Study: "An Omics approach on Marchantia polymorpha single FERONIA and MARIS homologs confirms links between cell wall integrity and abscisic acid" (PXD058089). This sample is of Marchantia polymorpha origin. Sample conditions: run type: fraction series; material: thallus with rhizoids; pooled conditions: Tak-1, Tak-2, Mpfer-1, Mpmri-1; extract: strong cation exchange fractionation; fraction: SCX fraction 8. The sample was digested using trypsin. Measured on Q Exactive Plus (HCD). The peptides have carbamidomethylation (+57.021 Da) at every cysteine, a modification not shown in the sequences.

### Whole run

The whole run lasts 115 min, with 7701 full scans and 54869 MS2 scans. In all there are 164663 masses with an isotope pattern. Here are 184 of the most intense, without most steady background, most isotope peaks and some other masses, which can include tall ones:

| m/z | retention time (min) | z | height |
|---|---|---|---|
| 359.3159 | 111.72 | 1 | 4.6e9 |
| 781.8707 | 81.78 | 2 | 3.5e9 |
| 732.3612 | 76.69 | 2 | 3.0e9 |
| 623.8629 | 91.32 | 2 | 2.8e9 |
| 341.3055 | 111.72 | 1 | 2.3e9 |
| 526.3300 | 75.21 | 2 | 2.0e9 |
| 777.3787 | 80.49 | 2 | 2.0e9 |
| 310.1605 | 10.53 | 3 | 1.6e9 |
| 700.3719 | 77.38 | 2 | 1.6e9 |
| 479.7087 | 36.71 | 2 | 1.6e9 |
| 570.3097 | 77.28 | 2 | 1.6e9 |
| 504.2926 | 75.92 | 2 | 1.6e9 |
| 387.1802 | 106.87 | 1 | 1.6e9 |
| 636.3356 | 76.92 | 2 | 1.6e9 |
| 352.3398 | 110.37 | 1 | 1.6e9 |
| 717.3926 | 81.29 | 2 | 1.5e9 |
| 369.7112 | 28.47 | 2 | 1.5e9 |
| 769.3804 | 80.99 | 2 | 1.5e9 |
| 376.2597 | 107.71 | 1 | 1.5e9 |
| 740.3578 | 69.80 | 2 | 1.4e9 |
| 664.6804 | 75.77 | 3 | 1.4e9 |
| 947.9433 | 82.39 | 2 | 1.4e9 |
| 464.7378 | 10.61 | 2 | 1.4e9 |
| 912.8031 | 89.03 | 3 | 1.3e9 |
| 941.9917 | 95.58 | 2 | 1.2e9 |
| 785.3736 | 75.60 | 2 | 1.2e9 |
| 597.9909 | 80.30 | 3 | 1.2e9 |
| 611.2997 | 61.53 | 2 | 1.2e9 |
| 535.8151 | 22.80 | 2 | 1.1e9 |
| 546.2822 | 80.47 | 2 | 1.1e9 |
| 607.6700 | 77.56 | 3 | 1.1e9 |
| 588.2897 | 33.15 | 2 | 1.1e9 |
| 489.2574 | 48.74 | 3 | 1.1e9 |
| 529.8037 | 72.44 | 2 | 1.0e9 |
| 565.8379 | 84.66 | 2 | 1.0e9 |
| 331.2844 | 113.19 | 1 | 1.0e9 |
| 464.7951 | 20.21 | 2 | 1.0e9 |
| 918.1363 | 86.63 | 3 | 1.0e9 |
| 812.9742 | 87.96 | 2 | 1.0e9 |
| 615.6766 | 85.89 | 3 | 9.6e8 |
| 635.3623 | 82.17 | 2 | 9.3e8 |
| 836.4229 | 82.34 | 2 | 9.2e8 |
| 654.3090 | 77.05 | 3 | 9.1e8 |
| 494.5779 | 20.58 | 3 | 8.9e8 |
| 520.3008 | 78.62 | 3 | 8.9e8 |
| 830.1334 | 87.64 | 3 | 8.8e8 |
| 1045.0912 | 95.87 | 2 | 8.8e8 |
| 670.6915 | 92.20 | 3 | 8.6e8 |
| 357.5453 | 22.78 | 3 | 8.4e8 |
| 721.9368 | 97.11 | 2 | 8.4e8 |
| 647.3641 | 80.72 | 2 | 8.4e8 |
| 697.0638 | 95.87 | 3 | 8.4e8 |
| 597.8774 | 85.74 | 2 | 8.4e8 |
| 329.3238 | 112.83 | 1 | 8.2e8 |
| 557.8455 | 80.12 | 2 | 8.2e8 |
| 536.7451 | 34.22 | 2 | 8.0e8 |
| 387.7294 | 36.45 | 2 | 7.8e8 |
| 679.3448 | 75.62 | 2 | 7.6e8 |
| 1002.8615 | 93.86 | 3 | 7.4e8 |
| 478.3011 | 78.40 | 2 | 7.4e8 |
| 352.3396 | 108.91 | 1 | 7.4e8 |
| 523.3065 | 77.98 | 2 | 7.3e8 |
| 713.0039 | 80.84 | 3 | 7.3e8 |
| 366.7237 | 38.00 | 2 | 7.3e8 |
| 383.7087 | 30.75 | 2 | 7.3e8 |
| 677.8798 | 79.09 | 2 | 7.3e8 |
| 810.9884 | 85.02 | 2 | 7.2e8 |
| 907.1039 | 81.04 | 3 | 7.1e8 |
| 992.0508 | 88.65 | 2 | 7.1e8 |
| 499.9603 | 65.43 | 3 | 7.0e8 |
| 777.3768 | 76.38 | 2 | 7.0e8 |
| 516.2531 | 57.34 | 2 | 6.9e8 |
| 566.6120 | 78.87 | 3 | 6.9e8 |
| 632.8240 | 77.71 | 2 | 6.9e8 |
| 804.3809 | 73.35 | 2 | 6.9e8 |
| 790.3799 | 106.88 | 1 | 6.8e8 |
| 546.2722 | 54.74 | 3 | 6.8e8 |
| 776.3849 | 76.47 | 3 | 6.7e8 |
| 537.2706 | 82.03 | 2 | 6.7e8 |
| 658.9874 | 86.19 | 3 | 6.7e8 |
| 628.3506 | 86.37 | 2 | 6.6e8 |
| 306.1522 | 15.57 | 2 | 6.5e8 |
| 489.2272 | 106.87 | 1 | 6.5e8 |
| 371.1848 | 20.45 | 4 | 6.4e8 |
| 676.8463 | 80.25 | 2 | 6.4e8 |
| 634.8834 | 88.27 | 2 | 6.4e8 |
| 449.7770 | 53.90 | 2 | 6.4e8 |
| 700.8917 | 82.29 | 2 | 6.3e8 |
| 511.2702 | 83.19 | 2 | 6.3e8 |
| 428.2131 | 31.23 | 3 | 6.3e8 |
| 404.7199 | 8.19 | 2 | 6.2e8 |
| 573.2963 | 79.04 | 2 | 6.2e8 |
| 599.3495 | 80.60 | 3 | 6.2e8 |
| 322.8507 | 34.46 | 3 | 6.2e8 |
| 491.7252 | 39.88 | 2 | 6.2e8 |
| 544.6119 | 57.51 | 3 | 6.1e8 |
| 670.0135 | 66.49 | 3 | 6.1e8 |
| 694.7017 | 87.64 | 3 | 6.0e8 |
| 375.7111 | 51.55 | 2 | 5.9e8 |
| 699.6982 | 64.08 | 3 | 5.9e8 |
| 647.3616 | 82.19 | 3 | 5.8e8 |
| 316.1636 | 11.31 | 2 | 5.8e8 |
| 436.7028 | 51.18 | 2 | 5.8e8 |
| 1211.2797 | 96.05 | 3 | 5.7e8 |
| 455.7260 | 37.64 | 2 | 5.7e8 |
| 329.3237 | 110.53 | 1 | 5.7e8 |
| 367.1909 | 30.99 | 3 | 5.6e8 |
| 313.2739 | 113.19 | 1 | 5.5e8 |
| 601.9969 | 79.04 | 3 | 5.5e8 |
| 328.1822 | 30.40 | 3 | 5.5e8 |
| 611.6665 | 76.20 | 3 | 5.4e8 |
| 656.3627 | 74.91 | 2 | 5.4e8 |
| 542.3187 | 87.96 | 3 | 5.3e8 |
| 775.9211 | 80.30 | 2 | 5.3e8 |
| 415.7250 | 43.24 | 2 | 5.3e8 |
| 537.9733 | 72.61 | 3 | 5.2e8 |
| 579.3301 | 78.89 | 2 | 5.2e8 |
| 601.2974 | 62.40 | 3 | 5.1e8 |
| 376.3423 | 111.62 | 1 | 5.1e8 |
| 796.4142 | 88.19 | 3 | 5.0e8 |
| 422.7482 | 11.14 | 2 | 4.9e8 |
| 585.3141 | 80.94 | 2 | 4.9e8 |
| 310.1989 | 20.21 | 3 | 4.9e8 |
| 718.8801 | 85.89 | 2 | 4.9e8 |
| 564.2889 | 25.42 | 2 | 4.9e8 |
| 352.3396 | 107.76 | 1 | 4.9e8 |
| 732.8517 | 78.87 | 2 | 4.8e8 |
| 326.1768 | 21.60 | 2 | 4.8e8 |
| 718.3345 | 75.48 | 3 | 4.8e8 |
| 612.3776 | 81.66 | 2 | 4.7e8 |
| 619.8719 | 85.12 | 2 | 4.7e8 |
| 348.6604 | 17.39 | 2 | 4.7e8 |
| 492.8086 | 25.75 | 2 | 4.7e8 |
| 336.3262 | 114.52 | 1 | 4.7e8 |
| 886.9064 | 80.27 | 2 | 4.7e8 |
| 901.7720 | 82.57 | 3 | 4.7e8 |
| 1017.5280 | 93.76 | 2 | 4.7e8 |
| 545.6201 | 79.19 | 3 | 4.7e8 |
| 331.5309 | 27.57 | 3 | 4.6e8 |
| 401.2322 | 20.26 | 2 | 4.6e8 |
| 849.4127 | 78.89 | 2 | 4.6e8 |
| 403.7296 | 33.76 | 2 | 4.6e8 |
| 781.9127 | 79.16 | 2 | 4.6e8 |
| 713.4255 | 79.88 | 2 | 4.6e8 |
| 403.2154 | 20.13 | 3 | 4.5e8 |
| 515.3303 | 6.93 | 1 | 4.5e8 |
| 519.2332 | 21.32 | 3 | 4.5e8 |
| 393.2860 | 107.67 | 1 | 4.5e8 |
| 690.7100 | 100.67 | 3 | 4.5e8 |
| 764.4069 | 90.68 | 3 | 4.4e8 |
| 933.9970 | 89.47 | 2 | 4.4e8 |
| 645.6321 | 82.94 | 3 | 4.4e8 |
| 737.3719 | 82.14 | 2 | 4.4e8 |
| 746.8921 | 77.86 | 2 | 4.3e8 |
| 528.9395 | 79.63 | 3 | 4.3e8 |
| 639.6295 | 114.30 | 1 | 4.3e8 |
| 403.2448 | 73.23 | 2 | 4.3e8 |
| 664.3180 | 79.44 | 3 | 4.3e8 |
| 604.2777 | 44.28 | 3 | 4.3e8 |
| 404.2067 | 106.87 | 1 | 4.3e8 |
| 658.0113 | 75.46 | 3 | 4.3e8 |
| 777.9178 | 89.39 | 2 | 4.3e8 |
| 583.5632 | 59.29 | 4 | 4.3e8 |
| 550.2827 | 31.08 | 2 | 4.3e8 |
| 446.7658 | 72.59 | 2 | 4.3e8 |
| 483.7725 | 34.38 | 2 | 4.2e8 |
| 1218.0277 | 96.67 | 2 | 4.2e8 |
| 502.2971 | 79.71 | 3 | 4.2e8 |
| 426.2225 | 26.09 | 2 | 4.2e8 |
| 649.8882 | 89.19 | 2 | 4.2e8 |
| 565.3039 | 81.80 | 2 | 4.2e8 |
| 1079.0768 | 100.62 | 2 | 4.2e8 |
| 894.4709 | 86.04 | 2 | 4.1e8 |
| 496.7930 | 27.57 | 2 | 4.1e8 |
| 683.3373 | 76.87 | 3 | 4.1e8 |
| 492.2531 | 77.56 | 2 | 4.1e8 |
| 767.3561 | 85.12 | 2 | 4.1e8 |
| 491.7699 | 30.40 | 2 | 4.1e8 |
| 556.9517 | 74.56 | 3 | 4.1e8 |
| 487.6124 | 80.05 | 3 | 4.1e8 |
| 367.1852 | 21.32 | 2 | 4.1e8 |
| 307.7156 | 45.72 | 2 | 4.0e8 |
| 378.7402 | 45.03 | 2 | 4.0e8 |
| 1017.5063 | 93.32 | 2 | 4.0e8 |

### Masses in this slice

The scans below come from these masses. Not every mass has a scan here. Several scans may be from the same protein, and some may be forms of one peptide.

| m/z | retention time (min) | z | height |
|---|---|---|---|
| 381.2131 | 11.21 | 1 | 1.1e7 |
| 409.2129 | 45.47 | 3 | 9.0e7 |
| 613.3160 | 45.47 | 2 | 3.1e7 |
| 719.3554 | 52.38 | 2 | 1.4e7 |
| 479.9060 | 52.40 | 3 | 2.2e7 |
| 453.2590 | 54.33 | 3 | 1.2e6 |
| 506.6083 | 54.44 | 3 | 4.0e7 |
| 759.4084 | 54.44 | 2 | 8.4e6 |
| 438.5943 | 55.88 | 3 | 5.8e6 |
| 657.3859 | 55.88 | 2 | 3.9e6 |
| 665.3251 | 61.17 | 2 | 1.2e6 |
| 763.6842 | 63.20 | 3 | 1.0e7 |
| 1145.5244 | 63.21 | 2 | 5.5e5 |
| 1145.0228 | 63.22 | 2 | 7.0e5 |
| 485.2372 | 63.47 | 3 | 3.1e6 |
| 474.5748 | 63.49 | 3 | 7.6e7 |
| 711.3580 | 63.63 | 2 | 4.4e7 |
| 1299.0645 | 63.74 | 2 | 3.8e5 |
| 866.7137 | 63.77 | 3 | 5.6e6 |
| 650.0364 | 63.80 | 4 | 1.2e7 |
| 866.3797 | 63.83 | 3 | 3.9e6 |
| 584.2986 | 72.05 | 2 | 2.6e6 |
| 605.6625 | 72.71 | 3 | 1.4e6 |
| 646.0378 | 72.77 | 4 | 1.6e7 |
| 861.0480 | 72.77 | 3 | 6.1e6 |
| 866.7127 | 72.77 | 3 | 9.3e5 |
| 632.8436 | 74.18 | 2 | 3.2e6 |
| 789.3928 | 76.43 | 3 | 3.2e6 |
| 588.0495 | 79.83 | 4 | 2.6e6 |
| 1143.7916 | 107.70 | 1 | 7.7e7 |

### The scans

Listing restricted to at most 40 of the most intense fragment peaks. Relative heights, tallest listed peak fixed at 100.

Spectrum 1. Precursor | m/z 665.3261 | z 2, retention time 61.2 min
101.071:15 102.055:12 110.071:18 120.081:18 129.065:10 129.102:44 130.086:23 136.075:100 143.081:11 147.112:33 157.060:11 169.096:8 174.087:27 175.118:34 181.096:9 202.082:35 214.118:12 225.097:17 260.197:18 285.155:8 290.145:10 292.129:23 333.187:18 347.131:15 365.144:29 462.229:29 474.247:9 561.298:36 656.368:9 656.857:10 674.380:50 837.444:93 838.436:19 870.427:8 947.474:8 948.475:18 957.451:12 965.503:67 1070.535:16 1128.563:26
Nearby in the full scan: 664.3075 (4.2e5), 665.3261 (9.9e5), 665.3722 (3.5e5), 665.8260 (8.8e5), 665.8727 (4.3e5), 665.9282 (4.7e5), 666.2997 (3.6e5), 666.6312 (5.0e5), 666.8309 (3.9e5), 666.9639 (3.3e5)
ID: NSYQYLVESAR - firm, 99%
Protein: 2-methoxy-6-polyprenyl-1,4-benzoquinol methylase, mitochondrial (COQ5, A0AAF6BMA2)
Fragment ions: Imm-Q 101.071, Imm-E 102.055, Imm-Y 136.075, a2 174.087, y1 175.118, b2 202.082, internal YQ 292.129, y3 333.187, b3-18 347.131, b3 365.144, y4 462.229, y8-18^2+ 474.247, y5 561.298, y6-18 656.368, y6 674.380, y7 837.444, y8-17 948.475, y8 965.503, y9 1128.563

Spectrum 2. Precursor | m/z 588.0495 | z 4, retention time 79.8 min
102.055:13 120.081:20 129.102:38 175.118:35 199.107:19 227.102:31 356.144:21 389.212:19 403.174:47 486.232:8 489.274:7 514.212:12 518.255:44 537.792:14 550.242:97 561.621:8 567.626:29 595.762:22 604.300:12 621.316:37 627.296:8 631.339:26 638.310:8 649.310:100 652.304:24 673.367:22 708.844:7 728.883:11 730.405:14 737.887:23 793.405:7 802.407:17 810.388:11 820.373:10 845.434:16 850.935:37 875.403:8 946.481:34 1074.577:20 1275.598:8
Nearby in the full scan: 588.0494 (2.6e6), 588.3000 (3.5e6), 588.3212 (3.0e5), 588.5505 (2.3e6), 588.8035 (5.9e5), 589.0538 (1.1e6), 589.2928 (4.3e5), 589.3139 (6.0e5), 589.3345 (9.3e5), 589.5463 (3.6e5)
ID: RMDFVPEESAIKTDVIEVDR - firm, 99%
Protein: 40S ribosomal protein S17 (AXG93_700s1060, A0A176WPF4)
Fragment ions: Imm-E 102.055, Imm-F 120.081, y1 175.118, internal PE-28 199.107, internal PE 227.102, internal PEE 356.144, y3 389.212, b3 403.174, internal PEESA 514.212, y4 518.255, y9^2+ 537.792, b4 550.242, y15^3+ 567.626, a5 621.316, internal PEESAI 627.296, y5 631.339, b5 649.310, y12^2+ 673.367, y13-18^2+ 728.883, y6 730.405, y13^2+ 737.887, y14-18^2+ 793.405, y14^2+ 802.407, b14^2+ 810.388, y7 845.434, y15^2+ 850.935, b7 875.403, y8 946.481, y9 1074.577, b11 1275.598

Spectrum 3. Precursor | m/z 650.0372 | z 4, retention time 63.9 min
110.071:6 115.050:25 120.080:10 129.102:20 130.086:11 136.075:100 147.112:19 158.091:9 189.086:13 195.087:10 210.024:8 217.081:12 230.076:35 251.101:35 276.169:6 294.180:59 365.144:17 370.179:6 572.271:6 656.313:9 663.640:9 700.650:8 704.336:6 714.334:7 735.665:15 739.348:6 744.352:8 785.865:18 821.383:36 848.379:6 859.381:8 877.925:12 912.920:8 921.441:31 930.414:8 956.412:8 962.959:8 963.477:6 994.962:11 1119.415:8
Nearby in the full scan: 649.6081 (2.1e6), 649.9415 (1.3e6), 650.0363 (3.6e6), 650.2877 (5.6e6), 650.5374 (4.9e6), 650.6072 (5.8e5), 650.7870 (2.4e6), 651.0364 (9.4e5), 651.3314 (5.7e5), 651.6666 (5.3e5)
ID: GGDYSEM(ox)SLAYRPSHADATYDFK - firm, 99%
Protein: Chorismate synthase (AXG93_1154s1170, A0A176WSY8)
Fragment ions: Imm-H 110.071, b2 115.050, Imm-F 120.080, y1-18 129.102, y1-17 130.086, Imm-Y 136.075, y1 147.112, internal SE-28 189.086, internal SE 217.081, b3 230.076, internal YS 251.101, y2-18 276.169, y2 294.180, y4 572.271, y17^3+ 663.640, y12^2+ 704.336, y19^3+ 735.665, y6 744.352, y13^2+ 785.865, y14^2+ 821.383, y7 859.381, y15^2+ 877.925, y16-17^2+ 912.920, y16^2+ 921.441, y8 930.414, y17-64^2+ 962.959, y17^2+ 994.962

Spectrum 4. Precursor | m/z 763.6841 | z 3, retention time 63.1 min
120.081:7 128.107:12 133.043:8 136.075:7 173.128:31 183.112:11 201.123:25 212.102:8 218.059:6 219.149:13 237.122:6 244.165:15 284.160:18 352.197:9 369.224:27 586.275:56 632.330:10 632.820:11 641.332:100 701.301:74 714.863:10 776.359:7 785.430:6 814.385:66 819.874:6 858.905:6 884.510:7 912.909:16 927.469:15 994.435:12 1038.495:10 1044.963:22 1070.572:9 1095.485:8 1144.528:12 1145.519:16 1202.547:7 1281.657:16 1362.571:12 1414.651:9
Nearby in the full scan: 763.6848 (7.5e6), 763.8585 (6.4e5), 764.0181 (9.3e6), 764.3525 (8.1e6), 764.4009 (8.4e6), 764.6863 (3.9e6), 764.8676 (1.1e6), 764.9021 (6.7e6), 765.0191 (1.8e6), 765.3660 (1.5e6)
ID: VTTYGESHGGGVGCIIDGCPPR - firm, 99%
Protein: Chorismate synthase (AXG93_1154s1170, A0A176WSY8)
Fragment ions: Imm-C(cam) 133.043, Imm-Y 136.075, a2 173.128, b2-18 183.112, b2 201.123, internal GC 218.059, b3-18 284.160, y3-17 352.197, y3 369.224, y5 586.275, y6 701.301, y15^2+ 776.359, y7 814.385, y16^2+ 819.874, y18^2+ 912.909, y8 927.469, y19^2+ 994.435, y20^2+ 1044.963, y21^2+ 1095.485, y10 1144.528, b12 1145.519, b13 1202.547, b14 1362.571, y14 1414.651

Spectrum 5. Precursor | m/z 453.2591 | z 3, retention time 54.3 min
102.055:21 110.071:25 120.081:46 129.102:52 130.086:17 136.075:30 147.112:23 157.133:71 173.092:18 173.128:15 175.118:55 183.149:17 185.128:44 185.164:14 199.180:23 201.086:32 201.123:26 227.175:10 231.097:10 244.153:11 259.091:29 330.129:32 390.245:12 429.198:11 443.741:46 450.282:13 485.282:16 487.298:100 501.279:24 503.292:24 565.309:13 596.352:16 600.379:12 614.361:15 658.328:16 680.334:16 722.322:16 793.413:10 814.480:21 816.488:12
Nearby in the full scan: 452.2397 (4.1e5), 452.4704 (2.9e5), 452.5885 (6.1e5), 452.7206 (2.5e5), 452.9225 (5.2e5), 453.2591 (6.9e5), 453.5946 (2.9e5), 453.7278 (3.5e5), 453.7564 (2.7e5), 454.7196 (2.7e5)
ID: unidentified

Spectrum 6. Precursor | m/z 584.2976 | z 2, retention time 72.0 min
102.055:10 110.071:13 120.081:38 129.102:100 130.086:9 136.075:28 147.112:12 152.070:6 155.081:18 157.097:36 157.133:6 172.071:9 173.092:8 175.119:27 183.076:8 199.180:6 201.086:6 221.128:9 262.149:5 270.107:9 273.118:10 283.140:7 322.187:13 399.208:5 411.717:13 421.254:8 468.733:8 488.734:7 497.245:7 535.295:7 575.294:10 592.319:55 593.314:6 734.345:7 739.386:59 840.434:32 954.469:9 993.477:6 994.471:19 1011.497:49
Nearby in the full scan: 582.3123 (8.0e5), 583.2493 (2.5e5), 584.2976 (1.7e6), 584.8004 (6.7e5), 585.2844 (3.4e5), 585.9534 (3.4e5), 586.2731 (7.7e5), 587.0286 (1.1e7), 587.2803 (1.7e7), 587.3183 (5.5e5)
ID: GVGNTFGNVFR - firm, 99%
Protein: Chorismate synthase (AXG93_1154s1170, A0A176WSY8)
Fragment ions: Imm-F 120.081, a2 129.102, b2 157.097, internal GN 172.071, y1 175.119, internal GNT 273.118, y2 322.187, y7-18^2+ 411.717, y3 421.254, y8-18^2+ 468.733, y9-18^2+ 497.245, y4 535.295, prec-18^2+ 575.294, y5 592.319, y6 739.386, y7 840.434, y8 954.469, b10 993.477, y9-17 994.471, y9 1011.497

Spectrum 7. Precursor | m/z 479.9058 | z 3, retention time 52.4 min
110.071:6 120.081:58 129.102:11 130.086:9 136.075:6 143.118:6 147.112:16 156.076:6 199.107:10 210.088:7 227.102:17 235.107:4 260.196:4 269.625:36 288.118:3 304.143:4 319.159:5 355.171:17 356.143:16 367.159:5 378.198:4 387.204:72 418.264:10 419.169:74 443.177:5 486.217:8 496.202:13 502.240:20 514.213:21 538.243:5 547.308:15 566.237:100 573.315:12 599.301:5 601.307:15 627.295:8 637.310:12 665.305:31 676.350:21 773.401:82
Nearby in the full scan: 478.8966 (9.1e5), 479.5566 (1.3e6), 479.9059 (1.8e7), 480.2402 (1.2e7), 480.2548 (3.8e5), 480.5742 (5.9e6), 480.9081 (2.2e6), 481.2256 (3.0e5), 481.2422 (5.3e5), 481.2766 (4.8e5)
ID: RM(ox)DFVPEESAIK - firm, 99%
Protein: 40S ribosomal protein S17 (AXG93_700s1060, A0A176WPF4)
Fragment ions: Imm-F 120.081, y1-18 129.102, y1-17 130.086, y1 147.112, internal PE-28 199.107, b3^2+ 210.088, internal PE 227.102, y2 260.196, internal ESA 288.118, b2 304.143, b3-64 355.171, internal PEE 356.143, y7-18^2+ 378.198, y7^2+ 387.204, y4 418.264, b3 419.169, internal PEES 443.177, b4-64 502.240, internal PEESA 514.213, a4 538.243, y5 547.308, b4 566.237, b5-64 601.307, internal PEESAI 627.295, a5 637.310, b5 665.305, y6 676.350, y7 773.401

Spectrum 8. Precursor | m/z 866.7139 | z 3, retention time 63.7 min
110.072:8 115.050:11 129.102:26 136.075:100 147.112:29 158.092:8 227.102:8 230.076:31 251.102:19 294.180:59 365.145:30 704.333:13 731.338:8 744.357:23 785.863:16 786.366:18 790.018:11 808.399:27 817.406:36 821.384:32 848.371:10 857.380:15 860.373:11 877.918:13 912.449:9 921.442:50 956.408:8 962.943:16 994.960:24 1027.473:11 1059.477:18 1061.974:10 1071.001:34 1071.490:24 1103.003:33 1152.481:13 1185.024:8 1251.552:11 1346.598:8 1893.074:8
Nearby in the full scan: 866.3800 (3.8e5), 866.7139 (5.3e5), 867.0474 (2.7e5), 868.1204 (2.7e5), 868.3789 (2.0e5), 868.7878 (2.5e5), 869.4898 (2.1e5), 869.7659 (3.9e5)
ID: GGDYSEM(ox)SLAYRPSHADATYDFK isolated at M+1 - firm, 99%
Protein: Chorismate synthase (AXG93_1154s1170, A0A176WSY8)
Fragment ions: Imm-H 110.072, b2 115.050, y1-18 129.102, Imm-Y 136.075, y1 147.112, b3 230.076, internal YS 251.102, y2 294.180, y12^2+ 704.333, y6 744.357, y13^2+ 785.863, y13^2+ iso1 786.366, y20^3+ 790.018, y14^2+ 821.384, prec-18^3+ 860.373, y15^2+ 877.918, y16-18^2+ 912.449, y16^2+ 921.442, y17^2+ 994.960, y18^2+ 1059.477, y19-64^2+ 1071.001, y19^2+ 1103.003, b21^2+ 1152.481, y11 1251.552

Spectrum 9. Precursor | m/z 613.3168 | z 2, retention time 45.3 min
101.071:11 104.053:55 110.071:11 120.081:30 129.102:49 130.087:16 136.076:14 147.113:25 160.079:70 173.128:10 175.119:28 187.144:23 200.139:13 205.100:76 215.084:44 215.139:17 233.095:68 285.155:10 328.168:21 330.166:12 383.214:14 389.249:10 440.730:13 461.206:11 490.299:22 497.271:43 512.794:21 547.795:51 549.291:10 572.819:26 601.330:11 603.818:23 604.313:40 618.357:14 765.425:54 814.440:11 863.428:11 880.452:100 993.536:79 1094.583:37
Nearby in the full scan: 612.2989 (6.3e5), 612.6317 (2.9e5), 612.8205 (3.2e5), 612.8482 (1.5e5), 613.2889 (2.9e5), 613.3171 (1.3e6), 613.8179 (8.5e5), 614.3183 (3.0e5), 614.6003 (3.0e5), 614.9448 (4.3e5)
ID: MTLDFQTNKK - firm, 99%
Protein: 40S ribosomal protein S17 (AXG93_700s1060, A0A176WPF4)
Fragment ions: Imm-Q 101.071, Imm-M 104.053, Imm-F 120.081, y1-18 129.102, y1-17 130.087, y1 147.113, internal TL-28 187.144, a2 205.100, b2-18 215.084, internal TL 215.139, b2 233.095, b3-18 328.168, internal TLD 330.166, y6^2+ 383.214, y3 389.249, y7^2+ 440.730, b4 461.206, y4 490.299, y8^2+ 497.271, y9^2+ 547.795, y5-17 601.330, prec-18^2+ 604.313, y5 618.357, y6 765.425, y7-17 863.428, y7 880.452, y8 993.536, y9 1094.583

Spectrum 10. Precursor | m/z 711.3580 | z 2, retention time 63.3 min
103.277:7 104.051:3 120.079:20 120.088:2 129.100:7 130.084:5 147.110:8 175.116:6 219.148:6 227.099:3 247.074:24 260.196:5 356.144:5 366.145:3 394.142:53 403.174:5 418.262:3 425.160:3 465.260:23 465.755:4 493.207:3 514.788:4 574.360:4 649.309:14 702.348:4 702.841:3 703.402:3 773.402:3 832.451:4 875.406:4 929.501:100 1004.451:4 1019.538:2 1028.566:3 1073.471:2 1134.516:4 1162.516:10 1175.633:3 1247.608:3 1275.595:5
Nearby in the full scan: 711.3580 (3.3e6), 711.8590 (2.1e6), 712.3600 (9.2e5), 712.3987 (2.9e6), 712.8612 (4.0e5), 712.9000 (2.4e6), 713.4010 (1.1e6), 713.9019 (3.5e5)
ID: none found

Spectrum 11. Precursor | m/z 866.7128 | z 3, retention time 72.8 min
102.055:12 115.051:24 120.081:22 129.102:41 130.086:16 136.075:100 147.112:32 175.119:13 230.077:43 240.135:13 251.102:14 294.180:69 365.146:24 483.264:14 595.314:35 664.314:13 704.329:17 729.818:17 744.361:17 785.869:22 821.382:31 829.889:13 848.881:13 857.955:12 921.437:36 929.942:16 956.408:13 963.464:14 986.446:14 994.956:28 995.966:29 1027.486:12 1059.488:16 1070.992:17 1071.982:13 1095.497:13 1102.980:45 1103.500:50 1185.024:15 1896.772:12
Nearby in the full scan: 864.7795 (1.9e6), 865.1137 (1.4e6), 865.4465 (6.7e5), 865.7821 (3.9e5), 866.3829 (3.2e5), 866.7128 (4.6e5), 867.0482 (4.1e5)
ID: GGDYSEM(ox)SLAYRPSHADATYDFK isolated at M+1 - firm, 99%
Protein: Chorismate synthase (AXG93_1154s1170, A0A176WSY8)
Fragment ions: Imm-E 102.055, b2 115.051, Imm-F 120.081, y1-18 129.102, y1-17 130.086, Imm-Y 136.075, y1 147.112, b3 230.077, internal YS 251.102, y2 294.180, y12^2+ 704.329, y6 744.361, y13^2+ 785.869, y14^2+ 821.382, y16^2+ 921.437, y17-17^2+ 986.446, y17^2+ 994.956, y18-64^2+ 1027.486, y18^2+ 1059.488, y19-64^2+ 1070.992, y19^2+ 1102.980

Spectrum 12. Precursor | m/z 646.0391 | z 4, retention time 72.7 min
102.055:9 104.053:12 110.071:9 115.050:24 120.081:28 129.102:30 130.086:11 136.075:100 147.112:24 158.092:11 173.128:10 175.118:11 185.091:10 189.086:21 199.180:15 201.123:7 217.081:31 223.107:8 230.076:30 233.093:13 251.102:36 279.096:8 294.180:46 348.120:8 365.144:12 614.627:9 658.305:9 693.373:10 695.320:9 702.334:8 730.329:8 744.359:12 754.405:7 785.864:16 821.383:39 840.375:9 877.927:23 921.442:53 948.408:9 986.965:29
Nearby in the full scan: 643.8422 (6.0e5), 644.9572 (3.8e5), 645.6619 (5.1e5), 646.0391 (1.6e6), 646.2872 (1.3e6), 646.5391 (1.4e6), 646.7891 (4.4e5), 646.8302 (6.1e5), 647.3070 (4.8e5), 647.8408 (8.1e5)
Against scan 3, the neutral mass is about 15.99 Da lighter. The peaks in common include that scan's b3, y1, y2, y6, y13^2+, y14^2+, y15^2+ and y16^2+. Shifted by that mass, divided by the ion's charge: scan 3's y17^2+ to 986.965, y17^3+ to 658.305, y19^3+ to 730.329.
ID: GGDYSEMSLAYRPSHADATYDFK - firm, 99%
Protein: Chorismate synthase (AXG93_1154s1170, A0A176WSY8)
Fragment ions: Imm-E 102.055, Imm-M 104.053, Imm-H 110.071, b2 115.050, Imm-F 120.081, y1-18 129.102, y1-17 130.086, Imm-Y 136.075, y1 147.112, internal SL-28 173.128, internal PS 185.091, internal SE-28 189.086, internal SL 201.123, internal SE 217.081, internal YS-28 223.107, b3 230.076, internal YS-18 233.093, internal YS 251.102, internal DY 279.096, y2 294.180, internal SEM 348.120, y16^3+ 614.627, y17^3+ 658.305, y12-18^2+ 695.320, y19^3+ 730.329, y6 744.359, y13^2+ 785.864, y14^2+ 821.383, y15^2+ 877.927, y16^2+ 921.442, y17^2+ 986.965

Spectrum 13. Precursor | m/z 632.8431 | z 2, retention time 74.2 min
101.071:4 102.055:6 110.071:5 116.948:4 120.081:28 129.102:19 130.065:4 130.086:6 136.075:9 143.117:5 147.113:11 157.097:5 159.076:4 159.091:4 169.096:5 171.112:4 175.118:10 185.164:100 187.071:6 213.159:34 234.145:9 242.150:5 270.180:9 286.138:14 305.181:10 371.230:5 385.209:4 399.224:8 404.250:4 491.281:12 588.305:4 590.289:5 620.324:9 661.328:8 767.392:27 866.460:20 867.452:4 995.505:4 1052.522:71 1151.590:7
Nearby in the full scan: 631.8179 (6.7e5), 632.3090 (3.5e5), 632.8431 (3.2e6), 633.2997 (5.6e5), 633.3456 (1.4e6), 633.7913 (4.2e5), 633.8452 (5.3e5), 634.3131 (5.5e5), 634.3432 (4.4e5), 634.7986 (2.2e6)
ID: LVGEVFESVASK - firm, 99%
Protein: 2-methoxy-6-polyprenyl-1,4-benzoquinol methylase, mitochondrial (COQ5, A0AAF6BMA2)
Fragment ions: Imm-E 102.055, Imm-F 120.081, y1-18 129.102, y1-17 130.086, internal VA-28 143.117, y1 147.113, internal VG 157.097, internal AS 159.076, internal VA 171.112, a2 185.164, internal GE 187.071, b2 213.159, y2 234.145, b3 270.180, internal VGE 286.138, y3 305.181, a4 371.230, internal VGEV 385.209, b4 399.224, y4 404.250, y5 491.281, y6 620.324, y7 767.392, y8 866.460, y9 995.505, y10 1052.522, y11 1151.590

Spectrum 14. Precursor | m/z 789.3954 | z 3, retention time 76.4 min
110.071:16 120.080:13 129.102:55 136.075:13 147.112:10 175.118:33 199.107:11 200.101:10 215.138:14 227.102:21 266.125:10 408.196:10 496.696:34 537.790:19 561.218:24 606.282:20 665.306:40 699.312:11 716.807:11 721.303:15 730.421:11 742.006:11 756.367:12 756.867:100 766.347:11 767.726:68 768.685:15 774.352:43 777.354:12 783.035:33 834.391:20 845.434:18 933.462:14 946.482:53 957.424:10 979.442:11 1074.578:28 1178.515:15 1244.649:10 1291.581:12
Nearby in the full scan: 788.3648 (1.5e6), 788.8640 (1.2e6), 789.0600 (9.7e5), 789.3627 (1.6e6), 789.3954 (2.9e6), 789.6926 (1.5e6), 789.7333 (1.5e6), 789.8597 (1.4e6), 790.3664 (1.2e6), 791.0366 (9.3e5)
ID: RM(ox)DFVPEESAIKTDVIEVDR isolated at M+1 - good, 90%
Protein: 40S ribosomal protein S17 (AXG93_700s1060, A0A176WPF4)
Fragment ions: Imm-F 120.080, y1 175.118, y9^2+ 537.790, b5 665.306, prec-64^3+ 767.726, y7 845.434, y8 946.482, y9 1074.578, b10 1178.515

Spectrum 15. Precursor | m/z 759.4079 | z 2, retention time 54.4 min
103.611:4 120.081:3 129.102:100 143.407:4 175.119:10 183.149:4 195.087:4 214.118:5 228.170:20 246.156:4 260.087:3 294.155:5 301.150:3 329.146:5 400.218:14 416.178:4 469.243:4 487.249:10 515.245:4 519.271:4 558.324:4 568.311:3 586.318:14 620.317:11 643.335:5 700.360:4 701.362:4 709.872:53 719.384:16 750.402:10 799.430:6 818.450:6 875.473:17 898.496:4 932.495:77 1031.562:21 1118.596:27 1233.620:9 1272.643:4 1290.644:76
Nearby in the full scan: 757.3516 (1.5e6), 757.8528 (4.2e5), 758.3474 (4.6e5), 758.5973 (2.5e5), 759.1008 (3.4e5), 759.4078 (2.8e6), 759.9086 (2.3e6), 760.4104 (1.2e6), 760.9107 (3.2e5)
ID: VKGDSVGGVVTCIAR - firm, 99%
Protein: Chorismate synthase (AXG93_1154s1170, A0A176WSY8)
Fragment ions: y1 175.119, internal VGG 214.118, b2 228.170, y2 246.156, internal GDS 260.087, internal KGD 301.150, b4 400.218, b5-18 469.243, b5 487.249, y4 519.271, a6 558.324, b6-18 568.311, b6 586.318, y5 620.317, b7 643.335, b8 700.360, y14-17^2+ 701.362, y14^2+ 709.872, y6 719.384, prec-18^2+ 750.402, b9 799.430, y7 818.450, y8 875.473, b10 898.496, y9 932.495, y10 1031.562, y11 1118.596, y12 1233.620, y13 1290.644

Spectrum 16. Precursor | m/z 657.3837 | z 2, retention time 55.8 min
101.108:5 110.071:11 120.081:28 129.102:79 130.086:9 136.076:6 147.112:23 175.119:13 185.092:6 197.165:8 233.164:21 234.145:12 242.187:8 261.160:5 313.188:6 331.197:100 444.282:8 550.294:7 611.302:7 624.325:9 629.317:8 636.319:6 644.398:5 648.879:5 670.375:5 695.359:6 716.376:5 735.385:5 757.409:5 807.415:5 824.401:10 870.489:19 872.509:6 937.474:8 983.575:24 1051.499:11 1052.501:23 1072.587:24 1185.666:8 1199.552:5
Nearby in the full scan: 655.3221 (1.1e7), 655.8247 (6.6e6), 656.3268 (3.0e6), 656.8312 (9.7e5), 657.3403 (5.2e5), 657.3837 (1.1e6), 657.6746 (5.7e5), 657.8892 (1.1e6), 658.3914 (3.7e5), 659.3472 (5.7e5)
ID: KIAEEVSIIPSK - good, 90%
Protein: 40S ribosomal protein S17 (AXG93_700s1060, A0A176WPF4)
Fragment ions: a1 101.108, y1-18 129.102, y1-17 130.086, y1 147.112, internal PS 185.092, y2 234.145, b2 242.187, y3-18 313.188, y3 331.197, y4 444.282, y6 644.398, prec-17^2+ 648.879, b6 670.375, b7 757.409, b8 870.489, y8 872.509, b9 983.575, y10 1072.587, y11 1185.666

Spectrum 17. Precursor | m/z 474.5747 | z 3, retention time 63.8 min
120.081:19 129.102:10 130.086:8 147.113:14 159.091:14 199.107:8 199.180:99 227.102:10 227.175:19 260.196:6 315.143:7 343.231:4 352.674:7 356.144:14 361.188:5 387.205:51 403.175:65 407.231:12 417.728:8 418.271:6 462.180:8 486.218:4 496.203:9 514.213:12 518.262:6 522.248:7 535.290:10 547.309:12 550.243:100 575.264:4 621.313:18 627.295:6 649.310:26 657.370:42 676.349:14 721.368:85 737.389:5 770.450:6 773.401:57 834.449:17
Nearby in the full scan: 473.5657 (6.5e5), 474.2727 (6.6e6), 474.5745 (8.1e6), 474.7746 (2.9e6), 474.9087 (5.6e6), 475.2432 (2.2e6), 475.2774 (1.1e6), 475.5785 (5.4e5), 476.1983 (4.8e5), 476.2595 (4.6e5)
Compared with scan 7, the neutral mass is about 15.99 Da lighter. Shared peaks include scan 7's y1, y2, y5, y6, y7 and y7^2+. Moved by the same mass: that scan's b3 to 403.175, b4 to 550.243, b5 to 649.310.
ID: RMDFVPEESAIK - firm, 99%
Protein: 40S ribosomal protein S17 (AXG93_700s1060, A0A176WPF4)
Fragment ions: Imm-F 120.081, y1-18 129.102, y1-17 130.086, y1 147.113, internal PE-28 199.107, internal PE 227.102, y2 260.196, internal PEE 356.144, y7^2+ 387.205, b3 403.175, internal PEESA 514.213, a4 522.248, y5 547.309, b4 550.243, a5 621.313, internal PEESAI 627.295, b5 649.310, y6 676.349, y7 773.401
Probable second peptide in the scan: IIWQM(ox)IK/2 at m/z 474.27, with b2 227.175, y3 407.231, y4 535.290, y5 721.368, y6 834.449

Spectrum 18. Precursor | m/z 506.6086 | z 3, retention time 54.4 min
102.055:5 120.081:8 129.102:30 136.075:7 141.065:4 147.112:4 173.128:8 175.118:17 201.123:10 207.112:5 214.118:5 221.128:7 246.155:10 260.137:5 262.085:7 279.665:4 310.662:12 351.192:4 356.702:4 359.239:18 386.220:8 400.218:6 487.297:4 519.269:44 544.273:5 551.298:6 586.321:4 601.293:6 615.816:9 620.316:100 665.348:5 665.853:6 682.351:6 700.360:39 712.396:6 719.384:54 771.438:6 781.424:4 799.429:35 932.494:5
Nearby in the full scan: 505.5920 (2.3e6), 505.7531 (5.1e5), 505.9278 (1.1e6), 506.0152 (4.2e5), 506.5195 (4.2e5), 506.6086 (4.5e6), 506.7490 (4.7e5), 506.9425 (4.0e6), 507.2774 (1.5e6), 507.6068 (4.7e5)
Same neutral mass as scan 15, in a different charge state and at about the same time. The peaks in common include scan 15's b8, b9, y1, y2, y4, y5, y6 and y9.
ID: VKGDSVGGVVTCIAR - firm, 98%
Protein: Chorismate synthase (AXG93_1154s1170, A0A176WSY8)
Fragment ions: internal VT-28 173.128, y1 175.118, internal VT 201.123, internal VGG 214.118, y2 246.155, y4^2+ 260.137, internal TC 262.085, y5^2+ 310.662, y6-18^2+ 351.192, y3 359.239, b4 400.218, y4 519.269, b6 586.321, y5 620.316, b8-18 682.351, b8 700.360, y6 719.384, a9 771.438, b9-18 781.424, b9 799.429, y9 932.494

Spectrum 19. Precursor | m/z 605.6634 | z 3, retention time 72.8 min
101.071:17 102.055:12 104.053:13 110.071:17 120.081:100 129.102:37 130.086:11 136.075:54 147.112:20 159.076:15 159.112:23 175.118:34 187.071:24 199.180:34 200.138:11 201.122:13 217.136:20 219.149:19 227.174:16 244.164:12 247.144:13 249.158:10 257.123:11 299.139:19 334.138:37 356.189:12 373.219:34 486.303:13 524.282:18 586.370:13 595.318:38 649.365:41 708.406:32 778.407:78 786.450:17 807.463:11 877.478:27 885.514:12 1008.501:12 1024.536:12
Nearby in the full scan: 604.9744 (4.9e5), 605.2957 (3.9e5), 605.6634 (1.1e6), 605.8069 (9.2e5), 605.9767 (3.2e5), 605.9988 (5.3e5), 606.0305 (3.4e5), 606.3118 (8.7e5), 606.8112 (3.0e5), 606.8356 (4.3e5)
ID: LLEQHTGTQVLAYVSR - good, 90%
Protein: Chorismate synthase (AXG93_1154s1170, A0A176WSY8)
Fragment ions: Imm-Q 101.071, Imm-E 102.055, Imm-H 110.071, Imm-Y 136.075, y1 175.118, a2 199.180, b2 227.174, y4 524.282, y5 595.318, y6 708.406, y7 807.463, b9 1008.501

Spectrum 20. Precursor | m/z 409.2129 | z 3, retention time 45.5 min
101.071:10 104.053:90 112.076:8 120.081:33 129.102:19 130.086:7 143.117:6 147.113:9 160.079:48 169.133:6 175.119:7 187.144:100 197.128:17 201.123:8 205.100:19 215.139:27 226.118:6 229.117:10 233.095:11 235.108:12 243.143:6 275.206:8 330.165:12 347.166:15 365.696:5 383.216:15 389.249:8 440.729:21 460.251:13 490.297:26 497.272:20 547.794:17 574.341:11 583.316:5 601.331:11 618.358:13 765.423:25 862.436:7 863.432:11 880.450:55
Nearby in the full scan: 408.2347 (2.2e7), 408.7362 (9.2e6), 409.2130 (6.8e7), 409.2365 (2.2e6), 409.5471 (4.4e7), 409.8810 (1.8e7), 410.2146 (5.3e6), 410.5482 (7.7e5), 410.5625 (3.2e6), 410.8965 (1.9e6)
The same neutral mass as scan 9, in a different charge state and at about the same time. The peaks in common include that scan's y4, y5, y6, y6^2+, y7, y7^2+, y8^2+ and y9^2+.
ID: MTLDFQTNKK - firm, 99%
Protein: 40S ribosomal protein S17 (AXG93_700s1060, A0A176WPF4)
Fragment ions: Imm-Q 101.071, Imm-M 104.053, Imm-F 120.081, y1-18 129.102, y1-17 130.086, y1 147.113, internal TL-28 187.144, internal TL-18 197.128, internal LD-28 201.123, a2 205.100, internal TL 215.139, internal LD 229.117, b2 233.095, internal NK 243.143, y2 275.206, internal TLD 330.165, y6^2+ 383.216, y3 389.249, y7^2+ 440.729, y4 490.297, y8^2+ 497.272, y9^2+ 547.794, y5-17 601.331, y5 618.358, y6 765.423, y7-18 862.436, y7-17 863.432, y7 880.450

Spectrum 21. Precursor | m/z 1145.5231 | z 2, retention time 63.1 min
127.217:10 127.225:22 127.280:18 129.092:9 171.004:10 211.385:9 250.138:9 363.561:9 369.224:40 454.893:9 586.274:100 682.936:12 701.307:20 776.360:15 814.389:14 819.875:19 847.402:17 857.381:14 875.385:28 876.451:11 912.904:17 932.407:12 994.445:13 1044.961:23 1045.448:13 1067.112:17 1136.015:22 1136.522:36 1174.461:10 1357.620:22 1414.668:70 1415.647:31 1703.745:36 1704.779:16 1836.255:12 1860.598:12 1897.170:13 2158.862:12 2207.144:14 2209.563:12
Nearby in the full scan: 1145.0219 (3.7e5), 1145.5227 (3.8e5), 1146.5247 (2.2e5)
ID: VTTYGESHGGGVGCIIDGCPPR isolated at M+1 - firm, 99%
Protein: Chorismate synthase (AXG93_1154s1170, A0A176WSY8)
Fragment ions: y3 369.224, y5 586.274, y6 701.307, y15^2+ 776.360, y7 814.389, y16^2+ 819.875, b8-18 857.381, b8 875.385, y18^2+ 912.904, b9 932.407, y19^2+ 994.445, y20^2+ 1044.961, prec-18^2+ 1136.015, prec-17^2+ 1136.522, y13 1357.620, y14 1414.668, b17 1703.745

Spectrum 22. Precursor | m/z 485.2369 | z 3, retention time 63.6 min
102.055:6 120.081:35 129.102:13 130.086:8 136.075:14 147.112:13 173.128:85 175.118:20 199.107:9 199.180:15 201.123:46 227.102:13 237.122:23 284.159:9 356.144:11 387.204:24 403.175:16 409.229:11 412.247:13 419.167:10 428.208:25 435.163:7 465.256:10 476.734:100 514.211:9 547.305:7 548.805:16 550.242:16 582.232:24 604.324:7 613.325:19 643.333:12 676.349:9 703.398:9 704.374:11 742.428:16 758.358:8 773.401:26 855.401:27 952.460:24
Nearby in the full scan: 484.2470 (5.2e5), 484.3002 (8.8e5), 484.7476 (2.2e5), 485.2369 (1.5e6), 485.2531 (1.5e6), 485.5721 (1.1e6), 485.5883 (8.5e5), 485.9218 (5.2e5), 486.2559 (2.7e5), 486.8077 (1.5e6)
Relative to scan 17, the neutral mass is about 31.99 Da heavier. The peaks in common include that scan's y1, y5, y6, y7 and y7^2+. Moved by the same mass: that scan's b3 to 435.163, b4 to 582.232.
ID: RM(diox)DFVPEESAIK - good, 85%
Protein: 40S ribosomal protein S17 (AXG93_700s1060, A0A176WPF4)
Fragment ions: Imm-E 102.055, Imm-F 120.081, y1-18 129.102, y1-17 130.086, y1 147.112, y4-17^2+ 201.123, internal PEE 356.144, y7^2+ 387.204, b3 435.163, internal PEESA 514.211, y5 547.305, b4 582.232, y6 676.349, y7 773.401

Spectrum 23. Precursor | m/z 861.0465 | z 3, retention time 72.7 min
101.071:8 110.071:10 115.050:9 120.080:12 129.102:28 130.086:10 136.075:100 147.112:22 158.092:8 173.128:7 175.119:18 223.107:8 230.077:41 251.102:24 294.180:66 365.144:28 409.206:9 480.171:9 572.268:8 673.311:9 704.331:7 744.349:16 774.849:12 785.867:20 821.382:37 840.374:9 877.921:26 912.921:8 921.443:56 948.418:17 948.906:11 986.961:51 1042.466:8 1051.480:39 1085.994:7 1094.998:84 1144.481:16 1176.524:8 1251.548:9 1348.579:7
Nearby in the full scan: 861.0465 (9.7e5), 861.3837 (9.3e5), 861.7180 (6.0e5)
Same neutral mass as scan 12, in a different charge state and at about the same time. Shared peaks include scan 12's y1, y2, y6, y13^2+, y14^2+, y15^2+, y16^2+ and y17^2+.
ID: GGDYSEMSLAYRPSHADATYDFK - firm, 99%
Protein: Chorismate synthase (AXG93_1154s1170, A0A176WSY8)
Fragment ions: Imm-H 110.071, b2 115.050, Imm-F 120.080, y1-18 129.102, y1-17 130.086, Imm-Y 136.075, y1 147.112, internal YS-28 223.107, b3 230.077, internal YS 251.102, y2 294.180, y3 409.206, b5 480.171, y4 572.268, y5 673.311, y12^2+ 704.331, y6 744.349, y13^2+ 785.867, y14^2+ 821.382, y15^2+ 877.921, y16-17^2+ 912.921, y16^2+ 921.443, y17^2+ 986.961, y18-18^2+ 1042.466, y18^2+ 1051.480, y19-18^2+ 1085.994, y19^2+ 1094.998, b21^2+ 1144.481, y20^2+ 1176.524, y11 1251.548

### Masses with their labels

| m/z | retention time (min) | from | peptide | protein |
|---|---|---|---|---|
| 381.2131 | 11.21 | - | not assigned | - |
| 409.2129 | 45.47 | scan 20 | MTLDFQTNKK | 40S ribosomal protein S17 (A0A176WPF4) |
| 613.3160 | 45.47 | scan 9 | MTLDFQTNKK | 40S ribosomal protein S17 (A0A176WPF4) |
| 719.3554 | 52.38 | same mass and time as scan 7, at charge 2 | RM(ox)DFVPEESAIK | 40S ribosomal protein S17 (A0A176WPF4) |
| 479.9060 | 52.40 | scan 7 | RM(ox)DFVPEESAIK | 40S ribosomal protein S17 (A0A176WPF4) |
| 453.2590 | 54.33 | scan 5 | not assigned | - |
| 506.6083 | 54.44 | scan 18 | VKGDSVGGVVTCIAR | Chorismate synthase (A0A176WSY8) |
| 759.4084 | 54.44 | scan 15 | VKGDSVGGVVTCIAR | Chorismate synthase (A0A176WSY8) |
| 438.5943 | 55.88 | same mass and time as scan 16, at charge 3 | KIAEEVSIIPSK | 40S ribosomal protein S17 (A0A176WPF4) |
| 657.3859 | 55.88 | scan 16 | KIAEEVSIIPSK | 40S ribosomal protein S17 (A0A176WPF4) |
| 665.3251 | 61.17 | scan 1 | NSYQYLVESAR | COQ5 |
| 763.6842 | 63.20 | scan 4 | VTTYGESHGGGVGCIIDGCPPR | Chorismate synthase (A0A176WSY8) |
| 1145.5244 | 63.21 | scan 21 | VTTYGESHGGGVGCIIDGCPPR isolated at M+1 | Chorismate synthase (A0A176WSY8) |
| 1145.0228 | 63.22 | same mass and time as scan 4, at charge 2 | VTTYGESHGGGVGCIIDGCPPR | Chorismate synthase (A0A176WSY8) |
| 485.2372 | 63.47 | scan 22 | RM(diox)DFVPEESAIK | 40S ribosomal protein S17 (A0A176WPF4) |
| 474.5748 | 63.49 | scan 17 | RMDFVPEESAIK | 40S ribosomal protein S17 (A0A176WPF4) |
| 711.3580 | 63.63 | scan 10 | not assigned | - |
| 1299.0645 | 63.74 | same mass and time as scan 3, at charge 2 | GGDYSEM(ox)SLAYRPSHADATYDFK | Chorismate synthase (A0A176WSY8) |
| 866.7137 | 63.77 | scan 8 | GGDYSEM(ox)SLAYRPSHADATYDFK isolated at M+1 | Chorismate synthase (A0A176WSY8) |
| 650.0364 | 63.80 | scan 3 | GGDYSEM(ox)SLAYRPSHADATYDFK | Chorismate synthase (A0A176WSY8) |
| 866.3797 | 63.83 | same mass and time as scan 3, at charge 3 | GGDYSEM(ox)SLAYRPSHADATYDFK | Chorismate synthase (A0A176WSY8) |
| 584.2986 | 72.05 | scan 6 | GVGNTFGNVFR | Chorismate synthase (A0A176WSY8) |
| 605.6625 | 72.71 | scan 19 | LLEQHTGTQVLAYVSR | Chorismate synthase (A0A176WSY8) |
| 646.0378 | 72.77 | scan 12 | GGDYSEMSLAYRPSHADATYDFK | Chorismate synthase (A0A176WSY8) |
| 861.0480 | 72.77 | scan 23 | GGDYSEMSLAYRPSHADATYDFK | Chorismate synthase (A0A176WSY8) |
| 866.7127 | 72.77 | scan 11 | GGDYSEM(ox)SLAYRPSHADATYDFK isolated at M+1 | Chorismate synthase (A0A176WSY8) |
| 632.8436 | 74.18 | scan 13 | LVGEVFESVASK | COQ5 |
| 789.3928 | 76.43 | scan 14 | RM(ox)DFVPEESAIKTDVIEVDR isolated at M+1 | 40S ribosomal protein S17 (A0A176WPF4) |
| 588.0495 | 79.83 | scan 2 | RMDFVPEESAIKTDVIEVDR | 40S ribosomal protein S17 (A0A176WPF4) |
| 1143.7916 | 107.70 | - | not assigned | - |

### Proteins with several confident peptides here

- Scans 1 and 13: 2 peptides of 2-methoxy-6-polyprenyl-1,4-benzoquinol methylase, mitochondrial (COQ5, A0AAF6BMA2). These scans cover residues 51-62 and 249-259 of its 297 residues.
- Scans 2, 7, 9, 14, 16, 17, 20 and 22: 4 peptides of 40S ribosomal protein S17 (AXG93_700s1060, A0A176WPF4). These scans cover residues 24-44 and 81-100 of its 148 residues.
- Scans 3, 4, 6, 8, 11, 12, 15, 18, 19, 21 and 23: 5 peptides of Chorismate synthase (AXG93_1154s1170, A0A176WSY8). These scans cover residues 62-94, 153-175, 205-220 and 266-280 of its 455 residues.